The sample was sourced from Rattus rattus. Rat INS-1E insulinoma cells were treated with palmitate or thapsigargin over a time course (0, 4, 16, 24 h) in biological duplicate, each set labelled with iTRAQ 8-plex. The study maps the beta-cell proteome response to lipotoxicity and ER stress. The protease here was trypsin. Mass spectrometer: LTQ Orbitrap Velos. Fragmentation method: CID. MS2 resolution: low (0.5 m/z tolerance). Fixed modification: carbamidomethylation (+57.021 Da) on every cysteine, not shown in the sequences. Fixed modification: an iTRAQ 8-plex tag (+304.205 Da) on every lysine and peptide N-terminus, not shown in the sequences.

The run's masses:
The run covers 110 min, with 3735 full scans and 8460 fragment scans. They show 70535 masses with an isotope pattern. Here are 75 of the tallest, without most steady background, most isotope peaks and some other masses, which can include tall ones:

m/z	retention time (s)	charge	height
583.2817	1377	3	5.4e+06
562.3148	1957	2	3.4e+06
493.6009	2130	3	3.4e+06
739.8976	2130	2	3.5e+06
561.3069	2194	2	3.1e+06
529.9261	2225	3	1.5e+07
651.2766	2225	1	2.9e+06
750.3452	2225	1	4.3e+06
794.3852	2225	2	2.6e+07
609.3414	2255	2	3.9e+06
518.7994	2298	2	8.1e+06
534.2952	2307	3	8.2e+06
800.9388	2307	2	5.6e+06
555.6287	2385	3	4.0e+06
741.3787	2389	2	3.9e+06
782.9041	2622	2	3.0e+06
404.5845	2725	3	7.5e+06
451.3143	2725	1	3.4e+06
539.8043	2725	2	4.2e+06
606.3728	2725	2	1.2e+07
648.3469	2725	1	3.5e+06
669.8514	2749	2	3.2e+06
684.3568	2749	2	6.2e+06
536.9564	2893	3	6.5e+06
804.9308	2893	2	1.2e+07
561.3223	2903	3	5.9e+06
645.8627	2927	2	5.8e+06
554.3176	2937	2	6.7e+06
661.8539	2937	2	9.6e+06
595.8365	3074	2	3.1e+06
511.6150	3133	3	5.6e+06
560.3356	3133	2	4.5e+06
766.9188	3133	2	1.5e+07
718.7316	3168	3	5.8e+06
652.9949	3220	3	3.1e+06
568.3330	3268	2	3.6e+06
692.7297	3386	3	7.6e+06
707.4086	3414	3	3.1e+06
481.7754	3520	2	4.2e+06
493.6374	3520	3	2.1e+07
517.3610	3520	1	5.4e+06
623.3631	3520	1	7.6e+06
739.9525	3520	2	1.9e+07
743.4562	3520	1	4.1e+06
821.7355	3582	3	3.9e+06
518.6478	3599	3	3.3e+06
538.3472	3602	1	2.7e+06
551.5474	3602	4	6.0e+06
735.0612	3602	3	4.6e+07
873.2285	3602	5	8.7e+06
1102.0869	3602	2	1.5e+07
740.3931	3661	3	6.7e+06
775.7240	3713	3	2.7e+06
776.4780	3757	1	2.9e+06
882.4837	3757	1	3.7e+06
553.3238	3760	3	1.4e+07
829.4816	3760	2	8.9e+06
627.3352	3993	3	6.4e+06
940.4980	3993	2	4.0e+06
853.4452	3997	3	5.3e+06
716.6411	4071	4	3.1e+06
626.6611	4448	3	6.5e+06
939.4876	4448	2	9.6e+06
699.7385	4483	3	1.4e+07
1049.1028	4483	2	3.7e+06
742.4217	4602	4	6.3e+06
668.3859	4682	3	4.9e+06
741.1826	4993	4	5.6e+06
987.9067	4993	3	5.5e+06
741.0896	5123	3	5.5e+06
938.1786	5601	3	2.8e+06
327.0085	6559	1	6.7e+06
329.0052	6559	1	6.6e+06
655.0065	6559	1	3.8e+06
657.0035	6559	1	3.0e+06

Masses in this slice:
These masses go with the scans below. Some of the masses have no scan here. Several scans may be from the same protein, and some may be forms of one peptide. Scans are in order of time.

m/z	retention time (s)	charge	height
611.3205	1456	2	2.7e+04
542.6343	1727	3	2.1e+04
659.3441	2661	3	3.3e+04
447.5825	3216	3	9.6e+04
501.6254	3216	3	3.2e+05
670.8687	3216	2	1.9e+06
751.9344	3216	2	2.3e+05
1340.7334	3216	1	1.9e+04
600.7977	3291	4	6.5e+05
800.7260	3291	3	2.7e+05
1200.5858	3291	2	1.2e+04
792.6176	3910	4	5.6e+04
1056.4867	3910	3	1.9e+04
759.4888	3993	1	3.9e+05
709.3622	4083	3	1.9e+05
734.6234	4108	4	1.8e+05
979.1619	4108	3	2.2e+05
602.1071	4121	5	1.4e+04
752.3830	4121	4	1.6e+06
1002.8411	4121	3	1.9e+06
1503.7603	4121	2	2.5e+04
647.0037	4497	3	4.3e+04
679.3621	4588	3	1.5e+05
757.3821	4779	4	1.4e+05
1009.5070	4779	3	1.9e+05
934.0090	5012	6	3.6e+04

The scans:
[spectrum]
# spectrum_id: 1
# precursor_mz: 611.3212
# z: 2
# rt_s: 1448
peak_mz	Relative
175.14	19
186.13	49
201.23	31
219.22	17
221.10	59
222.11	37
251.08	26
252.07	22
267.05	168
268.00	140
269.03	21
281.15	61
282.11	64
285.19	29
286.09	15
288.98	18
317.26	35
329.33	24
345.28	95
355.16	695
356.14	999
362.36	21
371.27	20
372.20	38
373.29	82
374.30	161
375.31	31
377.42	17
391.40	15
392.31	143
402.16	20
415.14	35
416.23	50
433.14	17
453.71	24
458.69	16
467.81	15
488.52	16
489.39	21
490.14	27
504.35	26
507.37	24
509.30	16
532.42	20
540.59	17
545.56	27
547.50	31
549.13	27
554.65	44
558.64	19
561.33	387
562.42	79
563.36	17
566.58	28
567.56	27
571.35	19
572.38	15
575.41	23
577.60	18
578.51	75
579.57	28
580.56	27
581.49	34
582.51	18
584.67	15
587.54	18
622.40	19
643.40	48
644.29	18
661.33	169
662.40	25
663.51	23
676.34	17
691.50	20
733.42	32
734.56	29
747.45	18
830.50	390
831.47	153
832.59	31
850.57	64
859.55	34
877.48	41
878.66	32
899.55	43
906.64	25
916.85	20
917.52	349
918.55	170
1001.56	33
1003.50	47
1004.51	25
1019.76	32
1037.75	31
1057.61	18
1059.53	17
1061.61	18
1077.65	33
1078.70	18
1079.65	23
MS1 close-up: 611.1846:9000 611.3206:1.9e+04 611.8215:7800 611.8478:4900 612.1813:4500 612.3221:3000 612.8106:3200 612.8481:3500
Proposed sequence: SPGDSELGR (confidence 98%)
Protein: Nucleolar protein 4-like (Nol4l, A0ABK0LMK3, Rattus norvegicus)
Fragment ions: y5^2 281.15; y3 345.28; b1 392.31; b2 489.39; y5 561.33; y5 isotope 562.42; b4-H2O 643.40; b4-H2O isotope 644.29; b4 661.33; b4 isotope 662.40; y7 733.42; y8 830.50; y8 isotope 831.47; b6-H2O 859.55; b6 877.48

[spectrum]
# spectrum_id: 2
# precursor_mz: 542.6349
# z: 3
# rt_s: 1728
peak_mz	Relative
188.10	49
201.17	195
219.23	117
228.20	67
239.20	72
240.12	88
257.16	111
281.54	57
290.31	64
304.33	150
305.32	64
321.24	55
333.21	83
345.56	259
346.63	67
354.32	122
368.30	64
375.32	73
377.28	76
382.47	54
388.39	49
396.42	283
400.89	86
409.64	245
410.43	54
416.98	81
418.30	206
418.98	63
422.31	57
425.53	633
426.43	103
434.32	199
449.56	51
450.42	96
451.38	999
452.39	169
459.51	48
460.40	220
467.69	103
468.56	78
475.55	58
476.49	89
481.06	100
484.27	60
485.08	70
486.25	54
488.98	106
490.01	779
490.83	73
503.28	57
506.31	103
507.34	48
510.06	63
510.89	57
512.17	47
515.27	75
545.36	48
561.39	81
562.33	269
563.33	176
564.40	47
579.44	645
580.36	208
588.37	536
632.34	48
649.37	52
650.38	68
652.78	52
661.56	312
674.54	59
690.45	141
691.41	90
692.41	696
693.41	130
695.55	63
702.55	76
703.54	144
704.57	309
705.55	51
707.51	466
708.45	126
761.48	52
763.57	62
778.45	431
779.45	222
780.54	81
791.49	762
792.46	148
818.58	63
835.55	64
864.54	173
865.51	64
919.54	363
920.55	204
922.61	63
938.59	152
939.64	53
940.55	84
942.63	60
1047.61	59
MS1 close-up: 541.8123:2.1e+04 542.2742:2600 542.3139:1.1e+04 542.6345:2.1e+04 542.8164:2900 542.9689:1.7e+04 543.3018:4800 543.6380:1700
Proposed sequence: EEEVQQQK (confidence 99%)
Protein: FAS-associated factor 2 (Faf2, Q5BK32, Rattus norvegicus)
Fragment ions: y3^2 354.32; b4^2 396.42; y4^2 418.30; b1 434.32; y1 451.38; y1 isotope 452.39; b5^2 460.40; b2-H2O 545.36; y2-H2O 561.39; y2 579.44; y2 isotope 580.36; b7^2 588.37; y3-NH3 690.45; b3 692.41; b3 isotope 693.41; y3 707.51; y3 isotope 708.45; b4 791.49; b4 isotope 792.46; y4 835.55; b5 919.54; b5 isotope 920.55; b6 1047.61

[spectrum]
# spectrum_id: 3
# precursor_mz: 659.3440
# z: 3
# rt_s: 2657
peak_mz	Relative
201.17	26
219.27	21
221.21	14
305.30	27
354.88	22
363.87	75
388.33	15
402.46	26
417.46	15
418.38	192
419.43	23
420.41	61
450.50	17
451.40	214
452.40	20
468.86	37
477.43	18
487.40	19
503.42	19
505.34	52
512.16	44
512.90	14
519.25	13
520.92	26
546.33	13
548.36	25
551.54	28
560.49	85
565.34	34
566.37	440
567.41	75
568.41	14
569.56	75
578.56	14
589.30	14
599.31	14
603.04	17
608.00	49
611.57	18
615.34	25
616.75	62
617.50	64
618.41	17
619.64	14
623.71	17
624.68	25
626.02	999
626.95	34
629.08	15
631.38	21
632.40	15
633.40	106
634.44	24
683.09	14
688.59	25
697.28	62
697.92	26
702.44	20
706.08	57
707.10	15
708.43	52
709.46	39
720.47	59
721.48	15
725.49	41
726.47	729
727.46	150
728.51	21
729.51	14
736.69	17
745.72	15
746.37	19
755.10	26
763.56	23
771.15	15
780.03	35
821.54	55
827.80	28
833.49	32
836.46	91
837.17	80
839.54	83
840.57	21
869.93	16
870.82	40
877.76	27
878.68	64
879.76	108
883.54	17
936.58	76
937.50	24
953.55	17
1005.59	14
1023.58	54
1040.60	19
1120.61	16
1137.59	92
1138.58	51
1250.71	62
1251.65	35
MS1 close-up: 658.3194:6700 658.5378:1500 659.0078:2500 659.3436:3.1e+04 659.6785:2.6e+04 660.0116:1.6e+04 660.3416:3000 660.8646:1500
Proposed sequence: LSQSTDSNLCDK (confidence 99%)
Protein: Armadillo repeat-containing protein 8 (Armc8, F1M943, Rattus norvegicus)
Fragment ions: b1 418.38; b1 isotope 419.43; y1 451.40; y1 isotope 452.40; b6^2 468.86; b2 505.34; y6^2 520.92; y2-H2O 548.36; b8-H2O^2 560.49; y2 566.37; y2 isotope 567.41; b9^2 626.02; b3 633.40; b3 isotope 634.44; b10^2 706.08; y3-H2O 708.43; b4 720.47; b4 isotope 721.48; y3 726.47; y3 isotope 727.46; b11^2 763.56; y11^2 780.03; y4 839.54; y4 isotope 840.57; b7 1023.58; y6 1040.60; b8 1137.59; b9 1250.71; b9 isotope 1251.65

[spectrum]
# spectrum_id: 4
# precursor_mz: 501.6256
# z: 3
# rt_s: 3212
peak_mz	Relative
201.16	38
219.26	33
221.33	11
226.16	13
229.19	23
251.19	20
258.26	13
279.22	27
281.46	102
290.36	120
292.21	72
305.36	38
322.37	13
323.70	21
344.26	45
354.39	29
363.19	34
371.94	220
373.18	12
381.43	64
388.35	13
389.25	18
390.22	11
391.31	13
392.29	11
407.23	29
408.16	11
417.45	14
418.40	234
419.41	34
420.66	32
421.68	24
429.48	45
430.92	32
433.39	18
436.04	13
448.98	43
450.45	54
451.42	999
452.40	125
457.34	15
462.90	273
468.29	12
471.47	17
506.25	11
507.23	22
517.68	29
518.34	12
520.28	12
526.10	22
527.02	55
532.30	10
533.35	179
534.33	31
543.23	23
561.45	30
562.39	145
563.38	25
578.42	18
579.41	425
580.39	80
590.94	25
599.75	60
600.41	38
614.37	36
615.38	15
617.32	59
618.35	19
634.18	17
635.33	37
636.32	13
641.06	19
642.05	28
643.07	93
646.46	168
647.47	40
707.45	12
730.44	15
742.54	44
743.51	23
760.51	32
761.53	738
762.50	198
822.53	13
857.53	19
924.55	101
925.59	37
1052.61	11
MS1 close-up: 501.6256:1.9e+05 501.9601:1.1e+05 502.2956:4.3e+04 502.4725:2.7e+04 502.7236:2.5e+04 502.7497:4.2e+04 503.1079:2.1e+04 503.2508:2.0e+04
Proposed sequence: IDIDYQK (confidence 99%)
Protein: Splicing factor 3b, subunit 2 (Predicted), isoform CRA_a (Sf3b2, A6HZ38, Rattus norvegicus)
Fragment ions: y2^2 290.36; y3^2 371.94; b4^2 381.43; b1 418.40; b1 isotope 419.41; y4^2 429.48; y1 451.42; y1 isotope 452.40; b5^2 462.90; b6^2 527.02; b2 533.35; y2-H2O 561.45; y2-NH3 562.39; y2-NH3 isotope 563.38; y2 579.41; y2 isotope 580.39; b3 646.46; b3 isotope 647.47; y3 742.54; b4 761.53; b4 isotope 762.50; b5 924.55; b5 isotope 925.59

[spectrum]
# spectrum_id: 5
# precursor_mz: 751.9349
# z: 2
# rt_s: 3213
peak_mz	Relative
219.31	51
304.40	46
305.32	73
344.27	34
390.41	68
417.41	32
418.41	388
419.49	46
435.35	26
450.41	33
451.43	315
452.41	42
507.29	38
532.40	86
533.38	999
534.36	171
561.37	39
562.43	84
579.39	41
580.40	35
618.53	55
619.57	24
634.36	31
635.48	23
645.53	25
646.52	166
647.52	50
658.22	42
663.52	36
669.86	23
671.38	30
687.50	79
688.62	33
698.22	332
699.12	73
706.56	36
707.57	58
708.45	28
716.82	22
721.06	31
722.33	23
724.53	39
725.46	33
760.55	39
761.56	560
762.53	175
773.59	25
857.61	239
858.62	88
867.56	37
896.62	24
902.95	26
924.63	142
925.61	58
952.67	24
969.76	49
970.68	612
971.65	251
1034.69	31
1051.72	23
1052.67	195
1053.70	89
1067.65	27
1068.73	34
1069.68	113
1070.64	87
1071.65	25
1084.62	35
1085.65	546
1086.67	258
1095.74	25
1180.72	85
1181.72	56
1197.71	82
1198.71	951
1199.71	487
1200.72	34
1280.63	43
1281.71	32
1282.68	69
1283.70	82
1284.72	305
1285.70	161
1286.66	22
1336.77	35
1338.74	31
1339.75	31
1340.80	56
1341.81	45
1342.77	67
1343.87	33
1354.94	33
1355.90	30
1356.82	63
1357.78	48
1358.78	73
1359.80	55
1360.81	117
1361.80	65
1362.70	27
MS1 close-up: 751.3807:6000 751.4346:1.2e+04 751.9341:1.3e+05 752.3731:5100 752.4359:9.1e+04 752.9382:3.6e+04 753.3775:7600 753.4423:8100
Same neutral mass as scan 4, at another charge and at about the same time. Recurring here: scan 4's b1, b2, b3, b4, b5, y1 and y2.
Proposed sequence: IDIDYQK (confidence 99%)
Protein: Splicing factor 3b, subunit 2 (Predicted), isoform CRA_a (Sf3b2, A6HZ38, Rattus norvegicus)
Fragment ions: a1 390.41; b1 418.41; b1 isotope 419.49; y1 451.43; y1 isotope 452.41; b2 533.38; b2 isotope 534.36; y2-NH3 562.43; y2 579.39; a3 618.53; b3 646.52; b3 isotope 647.52; y3-H2O 724.53; b4 761.56; b4 isotope 762.53; y4 857.61; y4 isotope 858.62; a5 896.62; b5 924.63; b5 isotope 925.61; y5-H2O 952.67; y5 970.68; y5 isotope 971.65; b6-H2O 1034.69; b6 1052.67; b6 isotope 1053.70; y6-H2O 1067.65; y6-NH3 1068.73; y6 1085.65; y6 isotope 1086.67

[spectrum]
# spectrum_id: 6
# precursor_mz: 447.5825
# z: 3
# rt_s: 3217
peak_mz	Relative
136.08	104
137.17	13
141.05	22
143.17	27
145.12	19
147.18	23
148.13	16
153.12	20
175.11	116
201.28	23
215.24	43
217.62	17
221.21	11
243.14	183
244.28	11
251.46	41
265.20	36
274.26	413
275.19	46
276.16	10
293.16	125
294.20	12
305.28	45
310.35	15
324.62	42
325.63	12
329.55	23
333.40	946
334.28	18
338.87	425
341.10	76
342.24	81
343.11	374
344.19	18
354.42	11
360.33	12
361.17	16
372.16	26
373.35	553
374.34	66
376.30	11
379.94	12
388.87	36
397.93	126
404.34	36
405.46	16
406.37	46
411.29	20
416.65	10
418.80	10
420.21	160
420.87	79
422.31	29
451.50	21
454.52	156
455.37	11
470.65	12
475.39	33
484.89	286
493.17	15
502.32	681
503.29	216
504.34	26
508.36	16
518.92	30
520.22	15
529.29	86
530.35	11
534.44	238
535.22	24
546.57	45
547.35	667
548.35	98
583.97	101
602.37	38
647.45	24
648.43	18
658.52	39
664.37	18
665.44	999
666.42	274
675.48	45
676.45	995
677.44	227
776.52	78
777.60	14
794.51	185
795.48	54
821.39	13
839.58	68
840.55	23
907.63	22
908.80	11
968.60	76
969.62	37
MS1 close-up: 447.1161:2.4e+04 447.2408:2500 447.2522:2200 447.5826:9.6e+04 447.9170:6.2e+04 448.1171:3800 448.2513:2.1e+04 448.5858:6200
Proposed sequence: EIEYEVVR (confidence 99%)
Protein: Multifunctional protein CAD (Cad, A0A8I5ZMM2, Rattus norvegicus)
Fragment ions: immonium Y 136.08; y1 175.11; y2 274.26; y5^2 333.40; b3^2 338.87; y3 373.35; y3 isotope 374.34; y6^2 397.93; a1 406.37; b4-H2O^2 411.29; b4^2 420.21; y7^2 454.52; b5^2 484.89; y4 502.32; y4 isotope 503.29; b6^2 534.44; b2 547.35; b2 isotope 548.35; b7^2 583.97; y5-H2O 647.45; b3-H2O 658.52; y5 665.44; y5 isotope 666.42; b3 676.45; b3 isotope 677.44; y6 794.51; y6 isotope 795.48; b4 839.58; b4 isotope 840.55; y7 907.63; y7 isotope 908.80; b5 968.60; b5 isotope 969.62

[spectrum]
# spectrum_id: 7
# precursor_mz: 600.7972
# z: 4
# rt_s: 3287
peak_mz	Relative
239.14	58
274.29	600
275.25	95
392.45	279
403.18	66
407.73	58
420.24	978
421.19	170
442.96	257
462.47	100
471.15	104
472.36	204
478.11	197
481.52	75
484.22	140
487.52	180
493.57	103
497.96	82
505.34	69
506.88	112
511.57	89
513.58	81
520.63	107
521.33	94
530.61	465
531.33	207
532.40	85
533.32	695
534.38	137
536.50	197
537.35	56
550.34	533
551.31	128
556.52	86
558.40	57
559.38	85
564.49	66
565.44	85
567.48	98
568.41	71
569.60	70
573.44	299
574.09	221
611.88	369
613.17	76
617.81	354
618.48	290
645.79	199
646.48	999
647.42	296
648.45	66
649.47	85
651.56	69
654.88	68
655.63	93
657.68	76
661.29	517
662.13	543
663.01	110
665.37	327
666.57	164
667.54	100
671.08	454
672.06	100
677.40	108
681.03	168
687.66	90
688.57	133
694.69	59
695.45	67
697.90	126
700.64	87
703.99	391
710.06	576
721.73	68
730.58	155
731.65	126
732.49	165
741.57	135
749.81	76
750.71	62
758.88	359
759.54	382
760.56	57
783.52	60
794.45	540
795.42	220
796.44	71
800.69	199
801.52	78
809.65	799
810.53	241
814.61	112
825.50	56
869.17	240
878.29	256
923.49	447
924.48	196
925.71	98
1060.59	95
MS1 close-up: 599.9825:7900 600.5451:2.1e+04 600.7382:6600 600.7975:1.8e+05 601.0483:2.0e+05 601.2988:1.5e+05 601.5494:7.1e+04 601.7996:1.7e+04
Proposed sequence: DLIHTGVANDHEEDFEVR (confidence 99%)
Protein: Transportin 3 (Tnpo3, D4AAM0, Rattus norvegicus)
Fragment ions: y2 274.29; b4^2 392.45; y3 403.18; b1 420.24; b1 isotope 421.19; b5^2 442.96; a2 505.34; b2 533.32; b2 isotope 534.38; y4 550.34; y4 isotope 551.31; b8^2 556.52; b14^3 617.81; a3 618.48; b3 646.48; b3 isotope 647.42; y17^3 661.29; y5 665.37; y5 isotope 666.57; b10^2 671.08; y11^2 681.03; b16^3 710.06; y12^2 or b11-H2O^2 730.58; y13^2 758.88; b4 783.52; y6 794.45; y6 isotope 795.42; y14^2 809.65; y7 923.49; y7 isotope 924.48; y8 1060.59

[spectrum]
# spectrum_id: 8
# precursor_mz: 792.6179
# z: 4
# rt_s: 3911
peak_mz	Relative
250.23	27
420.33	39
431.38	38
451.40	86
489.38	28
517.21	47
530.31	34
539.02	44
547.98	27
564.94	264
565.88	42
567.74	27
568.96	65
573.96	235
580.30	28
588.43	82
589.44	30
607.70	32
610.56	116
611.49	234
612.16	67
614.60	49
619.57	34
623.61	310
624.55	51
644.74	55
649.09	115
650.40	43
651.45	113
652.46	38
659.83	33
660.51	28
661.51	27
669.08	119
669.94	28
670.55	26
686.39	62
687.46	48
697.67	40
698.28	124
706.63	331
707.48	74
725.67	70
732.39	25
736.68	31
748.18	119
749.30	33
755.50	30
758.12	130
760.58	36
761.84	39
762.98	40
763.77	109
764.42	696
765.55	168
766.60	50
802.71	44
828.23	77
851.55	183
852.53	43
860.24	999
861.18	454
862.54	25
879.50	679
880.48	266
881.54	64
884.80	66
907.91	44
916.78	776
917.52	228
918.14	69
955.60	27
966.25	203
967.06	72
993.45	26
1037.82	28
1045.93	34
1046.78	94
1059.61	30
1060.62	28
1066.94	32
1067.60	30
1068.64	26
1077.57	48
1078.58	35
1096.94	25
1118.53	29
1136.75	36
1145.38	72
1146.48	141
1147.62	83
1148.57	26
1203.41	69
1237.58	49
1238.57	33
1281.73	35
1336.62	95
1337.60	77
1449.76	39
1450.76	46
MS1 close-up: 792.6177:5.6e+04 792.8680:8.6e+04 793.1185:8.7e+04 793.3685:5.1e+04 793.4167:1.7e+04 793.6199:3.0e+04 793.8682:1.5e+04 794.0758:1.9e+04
Proposed sequence: DCAIDPTCVLCM(+15.99)DCFQSSVHK (confidence 99%)
Protein: E3 ubiquitin-protein ligase (Ubr1, D5MTG9, Rattus norvegicus)
Fragment ions: b1 420.33; y1 451.40; y11^3 573.96; b2 580.30; y2 588.43; y2 isotope 589.44; y12^3 611.49; a3 623.61; y8^2 649.09; b3 651.45; b3 isotope 652.46; b9^2 669.08; y9^2 706.63; y16^3 763.77; b4 764.42; b4 isotope 765.55; y11^2 860.24; b5 879.50; b5 isotope 880.48; y12^2 or y20^3 916.78; y13^2 966.25; b7 1077.57; b7 isotope 1078.58; y7 1136.75; b8 1237.58; b8 isotope 1238.57; b9 1336.62; b9 isotope 1337.60; b10 1449.76

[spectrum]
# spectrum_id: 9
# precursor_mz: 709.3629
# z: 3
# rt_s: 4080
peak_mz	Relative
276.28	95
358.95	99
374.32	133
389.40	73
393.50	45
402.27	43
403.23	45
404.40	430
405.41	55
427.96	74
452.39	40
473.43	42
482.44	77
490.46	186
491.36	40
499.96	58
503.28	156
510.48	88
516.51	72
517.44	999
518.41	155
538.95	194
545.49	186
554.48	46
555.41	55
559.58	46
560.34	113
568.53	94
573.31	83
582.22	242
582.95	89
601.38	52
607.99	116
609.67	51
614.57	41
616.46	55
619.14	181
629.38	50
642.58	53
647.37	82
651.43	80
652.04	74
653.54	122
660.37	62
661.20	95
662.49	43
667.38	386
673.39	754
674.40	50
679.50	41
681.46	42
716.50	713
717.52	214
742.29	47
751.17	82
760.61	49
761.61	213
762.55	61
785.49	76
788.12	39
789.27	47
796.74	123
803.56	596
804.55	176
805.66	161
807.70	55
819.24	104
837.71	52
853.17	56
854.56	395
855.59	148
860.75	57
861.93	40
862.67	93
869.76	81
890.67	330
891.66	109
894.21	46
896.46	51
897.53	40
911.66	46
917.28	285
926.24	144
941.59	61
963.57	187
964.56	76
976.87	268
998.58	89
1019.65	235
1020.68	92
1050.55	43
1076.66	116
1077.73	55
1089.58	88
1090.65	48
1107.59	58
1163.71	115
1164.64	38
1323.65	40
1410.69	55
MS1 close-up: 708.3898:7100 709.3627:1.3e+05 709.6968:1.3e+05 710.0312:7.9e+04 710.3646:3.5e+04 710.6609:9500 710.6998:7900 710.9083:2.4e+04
Proposed sequence: VLPFEEGSCSPETLTR (confidence 99%)
Protein: WD repeat-containing protein 81 (Wdr81, D4A929, Rattus norvegicus)
Fragment ions: y2 276.28; y6^2 358.95; y3 389.40; y7^2 402.27; b1 404.40; b1 isotope 405.41; y8^2 482.44; y4 490.46; y4 isotope 491.36; b2 517.44; b2 isotope 518.41; b7^2 538.95; y10-H2O^2 545.49; y10^2 554.48; b3 614.57; y11^2 619.14; b9-H2O^2 653.54; b9^2 662.49; y6 716.50; y6 isotope 717.52; b4 761.61; b4 isotope 762.55; y7-H2O 785.49; y7 803.56; y7 isotope 804.55; b12^2 819.24; b13^2 869.76; b5 890.67; b5 isotope 891.66; b14-H2O^2 917.28; b14^2 926.24; y8 963.57; y8 isotope 964.56; b15^2 976.87; b6 1019.65; b6 isotope 1020.68; y9 1050.55; b7 1076.66; b7 isotope 1077.73; y10-H2O 1089.58; y10-H2O isotope 1090.65; y10 1107.59; b8 1163.71; b8 isotope 1164.64

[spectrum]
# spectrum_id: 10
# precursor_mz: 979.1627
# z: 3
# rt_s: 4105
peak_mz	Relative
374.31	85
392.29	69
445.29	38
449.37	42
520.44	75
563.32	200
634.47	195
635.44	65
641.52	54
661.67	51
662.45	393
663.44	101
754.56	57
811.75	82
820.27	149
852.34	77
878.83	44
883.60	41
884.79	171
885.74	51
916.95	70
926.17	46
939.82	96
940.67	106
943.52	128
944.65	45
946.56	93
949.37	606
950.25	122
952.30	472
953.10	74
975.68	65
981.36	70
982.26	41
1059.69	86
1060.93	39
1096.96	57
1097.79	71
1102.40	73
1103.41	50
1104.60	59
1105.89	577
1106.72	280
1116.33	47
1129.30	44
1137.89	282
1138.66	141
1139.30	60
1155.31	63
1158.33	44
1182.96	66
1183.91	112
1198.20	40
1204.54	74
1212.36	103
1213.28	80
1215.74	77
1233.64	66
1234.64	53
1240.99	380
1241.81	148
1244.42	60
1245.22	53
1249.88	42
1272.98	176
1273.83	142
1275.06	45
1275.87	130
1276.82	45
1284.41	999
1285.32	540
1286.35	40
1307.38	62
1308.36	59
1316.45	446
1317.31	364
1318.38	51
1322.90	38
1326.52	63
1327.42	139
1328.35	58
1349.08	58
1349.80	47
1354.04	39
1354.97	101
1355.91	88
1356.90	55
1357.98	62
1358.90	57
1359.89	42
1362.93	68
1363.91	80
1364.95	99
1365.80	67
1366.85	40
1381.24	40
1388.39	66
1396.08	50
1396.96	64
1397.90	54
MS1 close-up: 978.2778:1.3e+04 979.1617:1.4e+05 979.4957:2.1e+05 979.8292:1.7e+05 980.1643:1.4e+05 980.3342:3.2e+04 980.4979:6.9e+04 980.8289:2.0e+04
Proposed sequence: SGGGVPTDEEQATGLEREIM(+15.99)IAAQR (confidence 99%)
Protein: Cytochrome c oxidase subunit 5B, mitochondrial (Cox5b, P12075, Rattus norvegicus)
Fragment ions: y3 374.31; b1 392.29; y4 445.29; b2 449.37; b4 563.32; a5 634.47; b5 662.45; b5 isotope 663.44; b18^2 1059.69; b9 1104.60; y20^2 1137.89; b10 1233.64; b10 isotope 1234.64; y24^2 or b22-H2O^2 1272.98; b24^2 1381.24

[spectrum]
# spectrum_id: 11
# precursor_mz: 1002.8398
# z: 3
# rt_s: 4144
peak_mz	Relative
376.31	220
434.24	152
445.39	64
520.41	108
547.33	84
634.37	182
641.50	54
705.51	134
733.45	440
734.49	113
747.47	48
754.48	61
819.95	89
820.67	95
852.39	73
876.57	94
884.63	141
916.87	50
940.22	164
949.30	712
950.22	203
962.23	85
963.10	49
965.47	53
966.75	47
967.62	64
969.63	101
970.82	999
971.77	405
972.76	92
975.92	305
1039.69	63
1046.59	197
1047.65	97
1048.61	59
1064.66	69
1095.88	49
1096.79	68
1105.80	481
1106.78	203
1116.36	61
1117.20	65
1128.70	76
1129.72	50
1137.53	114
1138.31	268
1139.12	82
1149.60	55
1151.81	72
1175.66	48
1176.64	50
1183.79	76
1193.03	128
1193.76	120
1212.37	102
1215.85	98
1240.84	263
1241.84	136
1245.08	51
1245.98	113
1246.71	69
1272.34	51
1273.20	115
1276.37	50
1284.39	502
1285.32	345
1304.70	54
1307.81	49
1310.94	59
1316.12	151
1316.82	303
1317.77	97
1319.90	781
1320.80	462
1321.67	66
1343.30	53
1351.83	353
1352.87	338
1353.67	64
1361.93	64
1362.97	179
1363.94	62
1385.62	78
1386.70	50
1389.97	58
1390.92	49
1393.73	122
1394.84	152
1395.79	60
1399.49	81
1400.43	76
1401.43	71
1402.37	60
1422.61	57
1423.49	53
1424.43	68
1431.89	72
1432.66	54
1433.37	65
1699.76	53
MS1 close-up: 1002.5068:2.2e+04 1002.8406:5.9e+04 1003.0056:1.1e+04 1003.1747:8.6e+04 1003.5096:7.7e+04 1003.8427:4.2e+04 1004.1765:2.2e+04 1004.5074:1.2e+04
Compared with scan 10, the neutral mass is about 71.03 Da heavier. Recurring here: that scan's y20^2. Moved by the same mass: that scan's b2 to 520.41 (b3 here), b4 to 634.37 (b5 here), b5 to 733.45 (b6 here), b9 to 1175.66 (b10 here), b10 to 1304.70 (b11 here).
Proposed sequence: ASGGGVPTDEEQATGLEREIM(+15.99)IAAQR (confidence 99%)
Protein: Cytochrome c oxidase subunit 5B, mitochondrial (Cox5b, P12075, Rattus norvegicus)
Fragment ions: b1 376.31; b3 520.41; b5 634.37; y6 705.51; b6 733.45; b6 isotope 734.49; b9 1046.59; b9 isotope 1047.65; y20^2 1137.53; b20^2 1151.81; b10 1175.66; y22^2 1215.85; b11 1304.70; y25^2 1316.12

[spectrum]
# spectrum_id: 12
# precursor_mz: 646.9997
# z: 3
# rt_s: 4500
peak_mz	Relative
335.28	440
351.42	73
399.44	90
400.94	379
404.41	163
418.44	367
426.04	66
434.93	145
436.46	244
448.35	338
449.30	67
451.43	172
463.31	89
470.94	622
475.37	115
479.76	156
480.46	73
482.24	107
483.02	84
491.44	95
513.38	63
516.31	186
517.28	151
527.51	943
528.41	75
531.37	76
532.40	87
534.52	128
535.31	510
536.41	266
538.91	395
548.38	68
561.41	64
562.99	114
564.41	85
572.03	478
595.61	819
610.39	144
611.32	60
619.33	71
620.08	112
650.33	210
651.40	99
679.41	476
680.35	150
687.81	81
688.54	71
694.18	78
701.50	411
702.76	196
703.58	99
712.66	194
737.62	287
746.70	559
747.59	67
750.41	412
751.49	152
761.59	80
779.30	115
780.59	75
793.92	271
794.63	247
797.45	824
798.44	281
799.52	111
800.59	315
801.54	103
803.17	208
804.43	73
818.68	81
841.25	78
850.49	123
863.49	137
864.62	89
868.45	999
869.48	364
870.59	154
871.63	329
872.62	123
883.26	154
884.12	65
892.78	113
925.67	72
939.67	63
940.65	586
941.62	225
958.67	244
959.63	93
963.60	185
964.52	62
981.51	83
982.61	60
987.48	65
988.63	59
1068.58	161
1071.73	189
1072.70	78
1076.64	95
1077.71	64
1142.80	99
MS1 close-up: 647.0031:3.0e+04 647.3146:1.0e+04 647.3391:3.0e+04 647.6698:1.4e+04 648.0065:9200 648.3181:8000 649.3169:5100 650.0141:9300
Proposed sequence: LGPEVASLAM(+15.99)DSLCR (confidence 99%)
Protein: Amine oxidase (Ppox, D3ZVN7, Rattus norvegicus)
Fragment ions: y2 335.28; y6^2 399.44; b1 418.44; y7^2 434.93; y3 448.35; y3 isotope 449.30; b7-H2O^2 470.94; b2 475.37; y8^2 491.44; b8-H2O^2 527.51; y4 535.31; y10-H2O^2 561.41; b9^2 572.03; y11^2 620.08; y5 650.33; y5 isotope 651.40; b4 701.50; b12-H2O^2 737.62; b12^2 746.70; y14^2 761.59; y6 797.45; y6 isotope 798.44; b5 800.59; b5 isotope 801.54; b13^2 803.17; y7 868.45; y7 isotope 869.48; b6 871.63; b6 isotope 872.62; b14^2 883.26; b7 958.67; b7 isotope 959.63; y8 981.51; y8 isotope 982.61; y9 1068.58; b8 1071.73; b8 isotope 1072.70; b9 1142.80

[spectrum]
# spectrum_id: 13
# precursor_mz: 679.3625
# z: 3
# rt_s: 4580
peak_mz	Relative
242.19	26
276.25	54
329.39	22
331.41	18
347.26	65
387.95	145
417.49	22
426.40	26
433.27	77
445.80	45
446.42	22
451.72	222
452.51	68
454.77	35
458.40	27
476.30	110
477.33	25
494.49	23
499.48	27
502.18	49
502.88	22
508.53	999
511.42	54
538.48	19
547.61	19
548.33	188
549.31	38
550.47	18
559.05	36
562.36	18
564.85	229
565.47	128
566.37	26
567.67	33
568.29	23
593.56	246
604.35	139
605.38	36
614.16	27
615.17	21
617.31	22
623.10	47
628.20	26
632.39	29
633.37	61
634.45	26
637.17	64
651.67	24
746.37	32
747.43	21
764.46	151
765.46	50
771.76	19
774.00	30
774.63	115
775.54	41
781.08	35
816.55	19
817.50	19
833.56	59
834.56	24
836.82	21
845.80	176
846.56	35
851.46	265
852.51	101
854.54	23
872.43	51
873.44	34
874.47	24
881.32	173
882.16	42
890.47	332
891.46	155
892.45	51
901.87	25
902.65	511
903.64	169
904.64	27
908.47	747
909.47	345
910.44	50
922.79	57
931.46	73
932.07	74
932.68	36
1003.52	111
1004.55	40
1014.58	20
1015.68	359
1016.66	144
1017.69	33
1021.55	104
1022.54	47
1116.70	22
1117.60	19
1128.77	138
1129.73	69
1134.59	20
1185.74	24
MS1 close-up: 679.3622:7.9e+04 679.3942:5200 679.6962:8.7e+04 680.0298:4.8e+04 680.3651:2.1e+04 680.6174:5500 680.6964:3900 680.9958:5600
Proposed sequence: QDLLQLLGSCQEATR (confidence 99%)
Protein: UMP-CMP kinase 2, mitochondrial (Cmpk2, D3ZC63, Rattus norvegicus)
Fragment ions: y2 276.25; y3 347.26; b4^2 387.95; y7^2 426.40; b1 433.27; y8^2 454.77; y4 476.30; y4 isotope 477.33; b6^2 508.53; y9^2 511.42; b2 548.33; b2 isotope 549.31; b7^2 564.85; b8^2 593.56; y5 604.35; y5 isotope 605.38; y6-H2O 746.37; y6 764.46; y6 isotope 765.46; b4 774.63; b4 isotope 775.54; b12^2 845.80; y7 851.46; y7 isotope 852.51; b13^2 881.32; b5 902.65; b5 isotope 903.64; y8 908.47; y8 isotope 909.47; y9-H2O 1003.52; b6 1015.68; b6 isotope 1016.66; y9 1021.55; y9 isotope 1022.54; b7 1128.77; b7 isotope 1129.73; y10 1134.59; b8 1185.74

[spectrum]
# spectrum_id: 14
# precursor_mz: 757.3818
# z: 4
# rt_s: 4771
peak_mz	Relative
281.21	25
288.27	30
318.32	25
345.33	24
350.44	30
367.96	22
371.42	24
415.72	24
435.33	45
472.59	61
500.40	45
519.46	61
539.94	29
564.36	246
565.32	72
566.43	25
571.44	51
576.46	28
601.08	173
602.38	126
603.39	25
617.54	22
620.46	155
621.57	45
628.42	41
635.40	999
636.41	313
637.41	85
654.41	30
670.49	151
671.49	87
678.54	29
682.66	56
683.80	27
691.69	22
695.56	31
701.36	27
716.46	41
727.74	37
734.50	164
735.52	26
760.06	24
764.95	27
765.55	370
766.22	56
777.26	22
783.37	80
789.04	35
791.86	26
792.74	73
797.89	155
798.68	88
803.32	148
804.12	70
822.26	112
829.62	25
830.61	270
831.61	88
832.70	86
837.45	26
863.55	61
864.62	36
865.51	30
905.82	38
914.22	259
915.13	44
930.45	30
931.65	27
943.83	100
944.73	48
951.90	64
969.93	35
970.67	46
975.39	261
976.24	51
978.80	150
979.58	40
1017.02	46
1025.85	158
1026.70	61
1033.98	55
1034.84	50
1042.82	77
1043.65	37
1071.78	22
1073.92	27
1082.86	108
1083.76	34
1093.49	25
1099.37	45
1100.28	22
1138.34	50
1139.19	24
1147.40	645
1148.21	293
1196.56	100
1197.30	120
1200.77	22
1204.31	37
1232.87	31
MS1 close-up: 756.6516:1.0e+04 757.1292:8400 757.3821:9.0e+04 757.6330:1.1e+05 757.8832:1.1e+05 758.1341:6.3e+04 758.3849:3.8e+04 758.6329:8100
Proposed sequence: TLTPIIQEYFEHGDTNEVAEM(+15.99)LR (confidence 99%)
Protein: Programmed cell death protein 4 (Pdcd4, Q9JID1, Rattus norvegicus)
Fragment ions: y2 288.27; y3 435.33; b2 519.46; y4 564.36; y4 isotope 565.32; b8^2 601.08; b3-H2O 602.38; b3-H2O isotope 603.39; b3 620.46; b3 isotope 621.57; y5 635.40; y5 isotope 636.41; y6-H2O 716.46; y6 734.50; y6 isotope 735.52; y20^3 803.32; b5 830.61; b5 isotope 831.61; y7 863.55; y7 isotope 864.62; y15^2 914.22; b14^2 975.39; y16^2 978.80; b15^2 1025.85; b7 1071.78; b16^2 1082.86; b17^2 1147.40; b18^2 1196.56; b8 1200.77

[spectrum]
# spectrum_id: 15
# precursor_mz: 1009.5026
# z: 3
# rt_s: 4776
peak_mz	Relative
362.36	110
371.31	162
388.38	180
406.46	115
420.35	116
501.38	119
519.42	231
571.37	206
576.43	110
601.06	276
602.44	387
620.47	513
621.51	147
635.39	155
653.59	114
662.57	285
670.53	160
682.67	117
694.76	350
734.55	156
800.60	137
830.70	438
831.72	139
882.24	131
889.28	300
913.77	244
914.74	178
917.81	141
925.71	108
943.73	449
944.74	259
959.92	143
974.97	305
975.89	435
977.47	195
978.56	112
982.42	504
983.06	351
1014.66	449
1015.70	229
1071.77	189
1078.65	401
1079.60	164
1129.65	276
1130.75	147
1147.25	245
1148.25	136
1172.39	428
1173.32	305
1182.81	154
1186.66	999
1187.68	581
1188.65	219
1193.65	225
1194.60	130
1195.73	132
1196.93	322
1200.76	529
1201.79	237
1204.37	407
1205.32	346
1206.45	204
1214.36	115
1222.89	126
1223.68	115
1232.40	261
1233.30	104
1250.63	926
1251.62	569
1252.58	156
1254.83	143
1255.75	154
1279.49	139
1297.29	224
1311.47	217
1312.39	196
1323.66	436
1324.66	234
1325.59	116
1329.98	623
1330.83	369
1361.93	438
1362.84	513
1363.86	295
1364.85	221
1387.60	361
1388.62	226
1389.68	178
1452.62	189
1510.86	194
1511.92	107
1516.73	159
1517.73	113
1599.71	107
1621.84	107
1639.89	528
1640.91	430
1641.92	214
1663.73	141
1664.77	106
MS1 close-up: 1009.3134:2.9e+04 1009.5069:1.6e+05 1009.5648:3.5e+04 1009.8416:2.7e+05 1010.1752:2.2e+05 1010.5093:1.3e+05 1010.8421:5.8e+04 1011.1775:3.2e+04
The same neutral mass as scan 14, at another charge and at about the same time. The peaks in common include scan 14's b3, b5, b7, b8, b14^2, b18^2, y5 and y6.
Proposed sequence: TLTPIIQEYFEHGDTNEVAEM(+15.99)LR (confidence 99%)
Protein: Programmed cell death protein 4 (Pdcd4, Q9JID1, Rattus norvegicus)
Fragment ions: b1 406.46; b2-H2O 501.38; b2 519.42; b3-H2O 602.44; b3 620.47; b3 isotope 621.51; y5 635.39; y12^2 694.76; y6 734.55; b5 830.70; b5 isotope 831.72; b12^2 889.28; b13^2 917.81; b6-H2O 925.71; b6 943.73; b6 isotope 944.74; b14^2 974.97; y8 977.47; b7 1071.77; y9 1078.65; y9 isotope 1079.60; b8-H2O 1182.81; y10 1193.65; y10 isotope 1194.60; b18^2 1196.93; b8 1200.76; b8 isotope 1201.79; y20^2 1204.37; b19^2 1232.40; y11 1250.63; y11 isotope 1251.62; y21^2 1254.83; y22^2 1311.47; y12 1387.60; y12 isotope 1388.62; b10 1510.86; b10 isotope 1511.92; y13 1516.73; y13 isotope 1517.73; b11 1639.89; b11 isotope 1640.91; y14 1663.73; y14 isotope 1664.77

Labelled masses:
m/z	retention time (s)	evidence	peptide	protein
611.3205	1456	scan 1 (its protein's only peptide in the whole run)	SPGDSELGR	Nol4l (rests on one peptide)
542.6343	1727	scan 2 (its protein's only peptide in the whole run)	EEEVQQQK	Faf2 (rests on one peptide)
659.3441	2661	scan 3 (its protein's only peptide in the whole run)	LSQSTDSNLCDK	Armc8 (rests on one peptide)
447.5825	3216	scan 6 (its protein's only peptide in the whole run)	EIEYEVVR	Cad (rests on one peptide)
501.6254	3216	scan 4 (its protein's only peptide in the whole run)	IDIDYQK	Sf3b2 (rests on one peptide)
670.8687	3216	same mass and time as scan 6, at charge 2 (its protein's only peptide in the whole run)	EIEYEVVR	Cad (rests on one peptide)
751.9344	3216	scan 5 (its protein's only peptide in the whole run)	IDIDYQK	Sf3b2 (rests on one peptide)
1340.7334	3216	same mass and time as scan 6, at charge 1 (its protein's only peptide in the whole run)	EIEYEVVR	Cad (rests on one peptide)
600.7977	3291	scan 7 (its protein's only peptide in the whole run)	DLIHTGVANDHEEDFEVR	Tnpo3 (rests on one peptide)
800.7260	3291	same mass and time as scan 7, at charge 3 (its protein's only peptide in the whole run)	DLIHTGVANDHEEDFEVR	Tnpo3 (rests on one peptide)
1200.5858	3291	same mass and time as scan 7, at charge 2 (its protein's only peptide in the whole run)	DLIHTGVANDHEEDFEVR	Tnpo3 (rests on one peptide)
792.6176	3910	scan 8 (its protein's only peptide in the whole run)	DCAIDPTCVLCM(+15.99)DCFQSSVHK	Ubr1 (rests on one peptide)
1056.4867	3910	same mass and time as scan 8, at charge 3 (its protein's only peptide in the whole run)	DCAIDPTCVLCM(+15.99)DCFQSSVHK	Ubr1 (rests on one peptide)
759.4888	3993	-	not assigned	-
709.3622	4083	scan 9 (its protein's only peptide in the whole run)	VLPFEEGSCSPETLTR	Wdr81 (rests on one peptide)
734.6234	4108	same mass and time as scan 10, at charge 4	SGGGVPTDEEQATGLEREIM(+15.99)IAAQR	Cox5b
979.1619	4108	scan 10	SGGGVPTDEEQATGLEREIM(+15.99)IAAQR	Cox5b
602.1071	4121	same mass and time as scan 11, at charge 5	ASGGGVPTDEEQATGLEREIM(+15.99)IAAQR	Cox5b
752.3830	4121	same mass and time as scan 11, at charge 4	ASGGGVPTDEEQATGLEREIM(+15.99)IAAQR	Cox5b
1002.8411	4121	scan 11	ASGGGVPTDEEQATGLEREIM(+15.99)IAAQR	Cox5b
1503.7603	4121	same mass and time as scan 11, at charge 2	ASGGGVPTDEEQATGLEREIM(+15.99)IAAQR	Cox5b
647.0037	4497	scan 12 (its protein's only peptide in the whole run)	LGPEVASLAM(+15.99)DSLCR	Ppox (rests on one peptide)
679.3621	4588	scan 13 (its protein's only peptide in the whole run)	QDLLQLLGSCQEATR	Cmpk2 (rests on one peptide)
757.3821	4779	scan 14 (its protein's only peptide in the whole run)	TLTPIIQEYFEHGDTNEVAEM(+15.99)LR	Pdcd4 (rests on one peptide)
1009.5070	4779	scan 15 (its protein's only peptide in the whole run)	TLTPIIQEYFEHGDTNEVAEM(+15.99)LR	Pdcd4 (rests on one peptide)
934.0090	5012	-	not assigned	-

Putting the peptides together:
- Scans 10 and 11: 2 peptides of Cytochrome c oxidase subunit 5B, mitochondrial (Cox5b, P12075, Rattus norvegicus). These scans cover residues 32-57 of its 129 residues.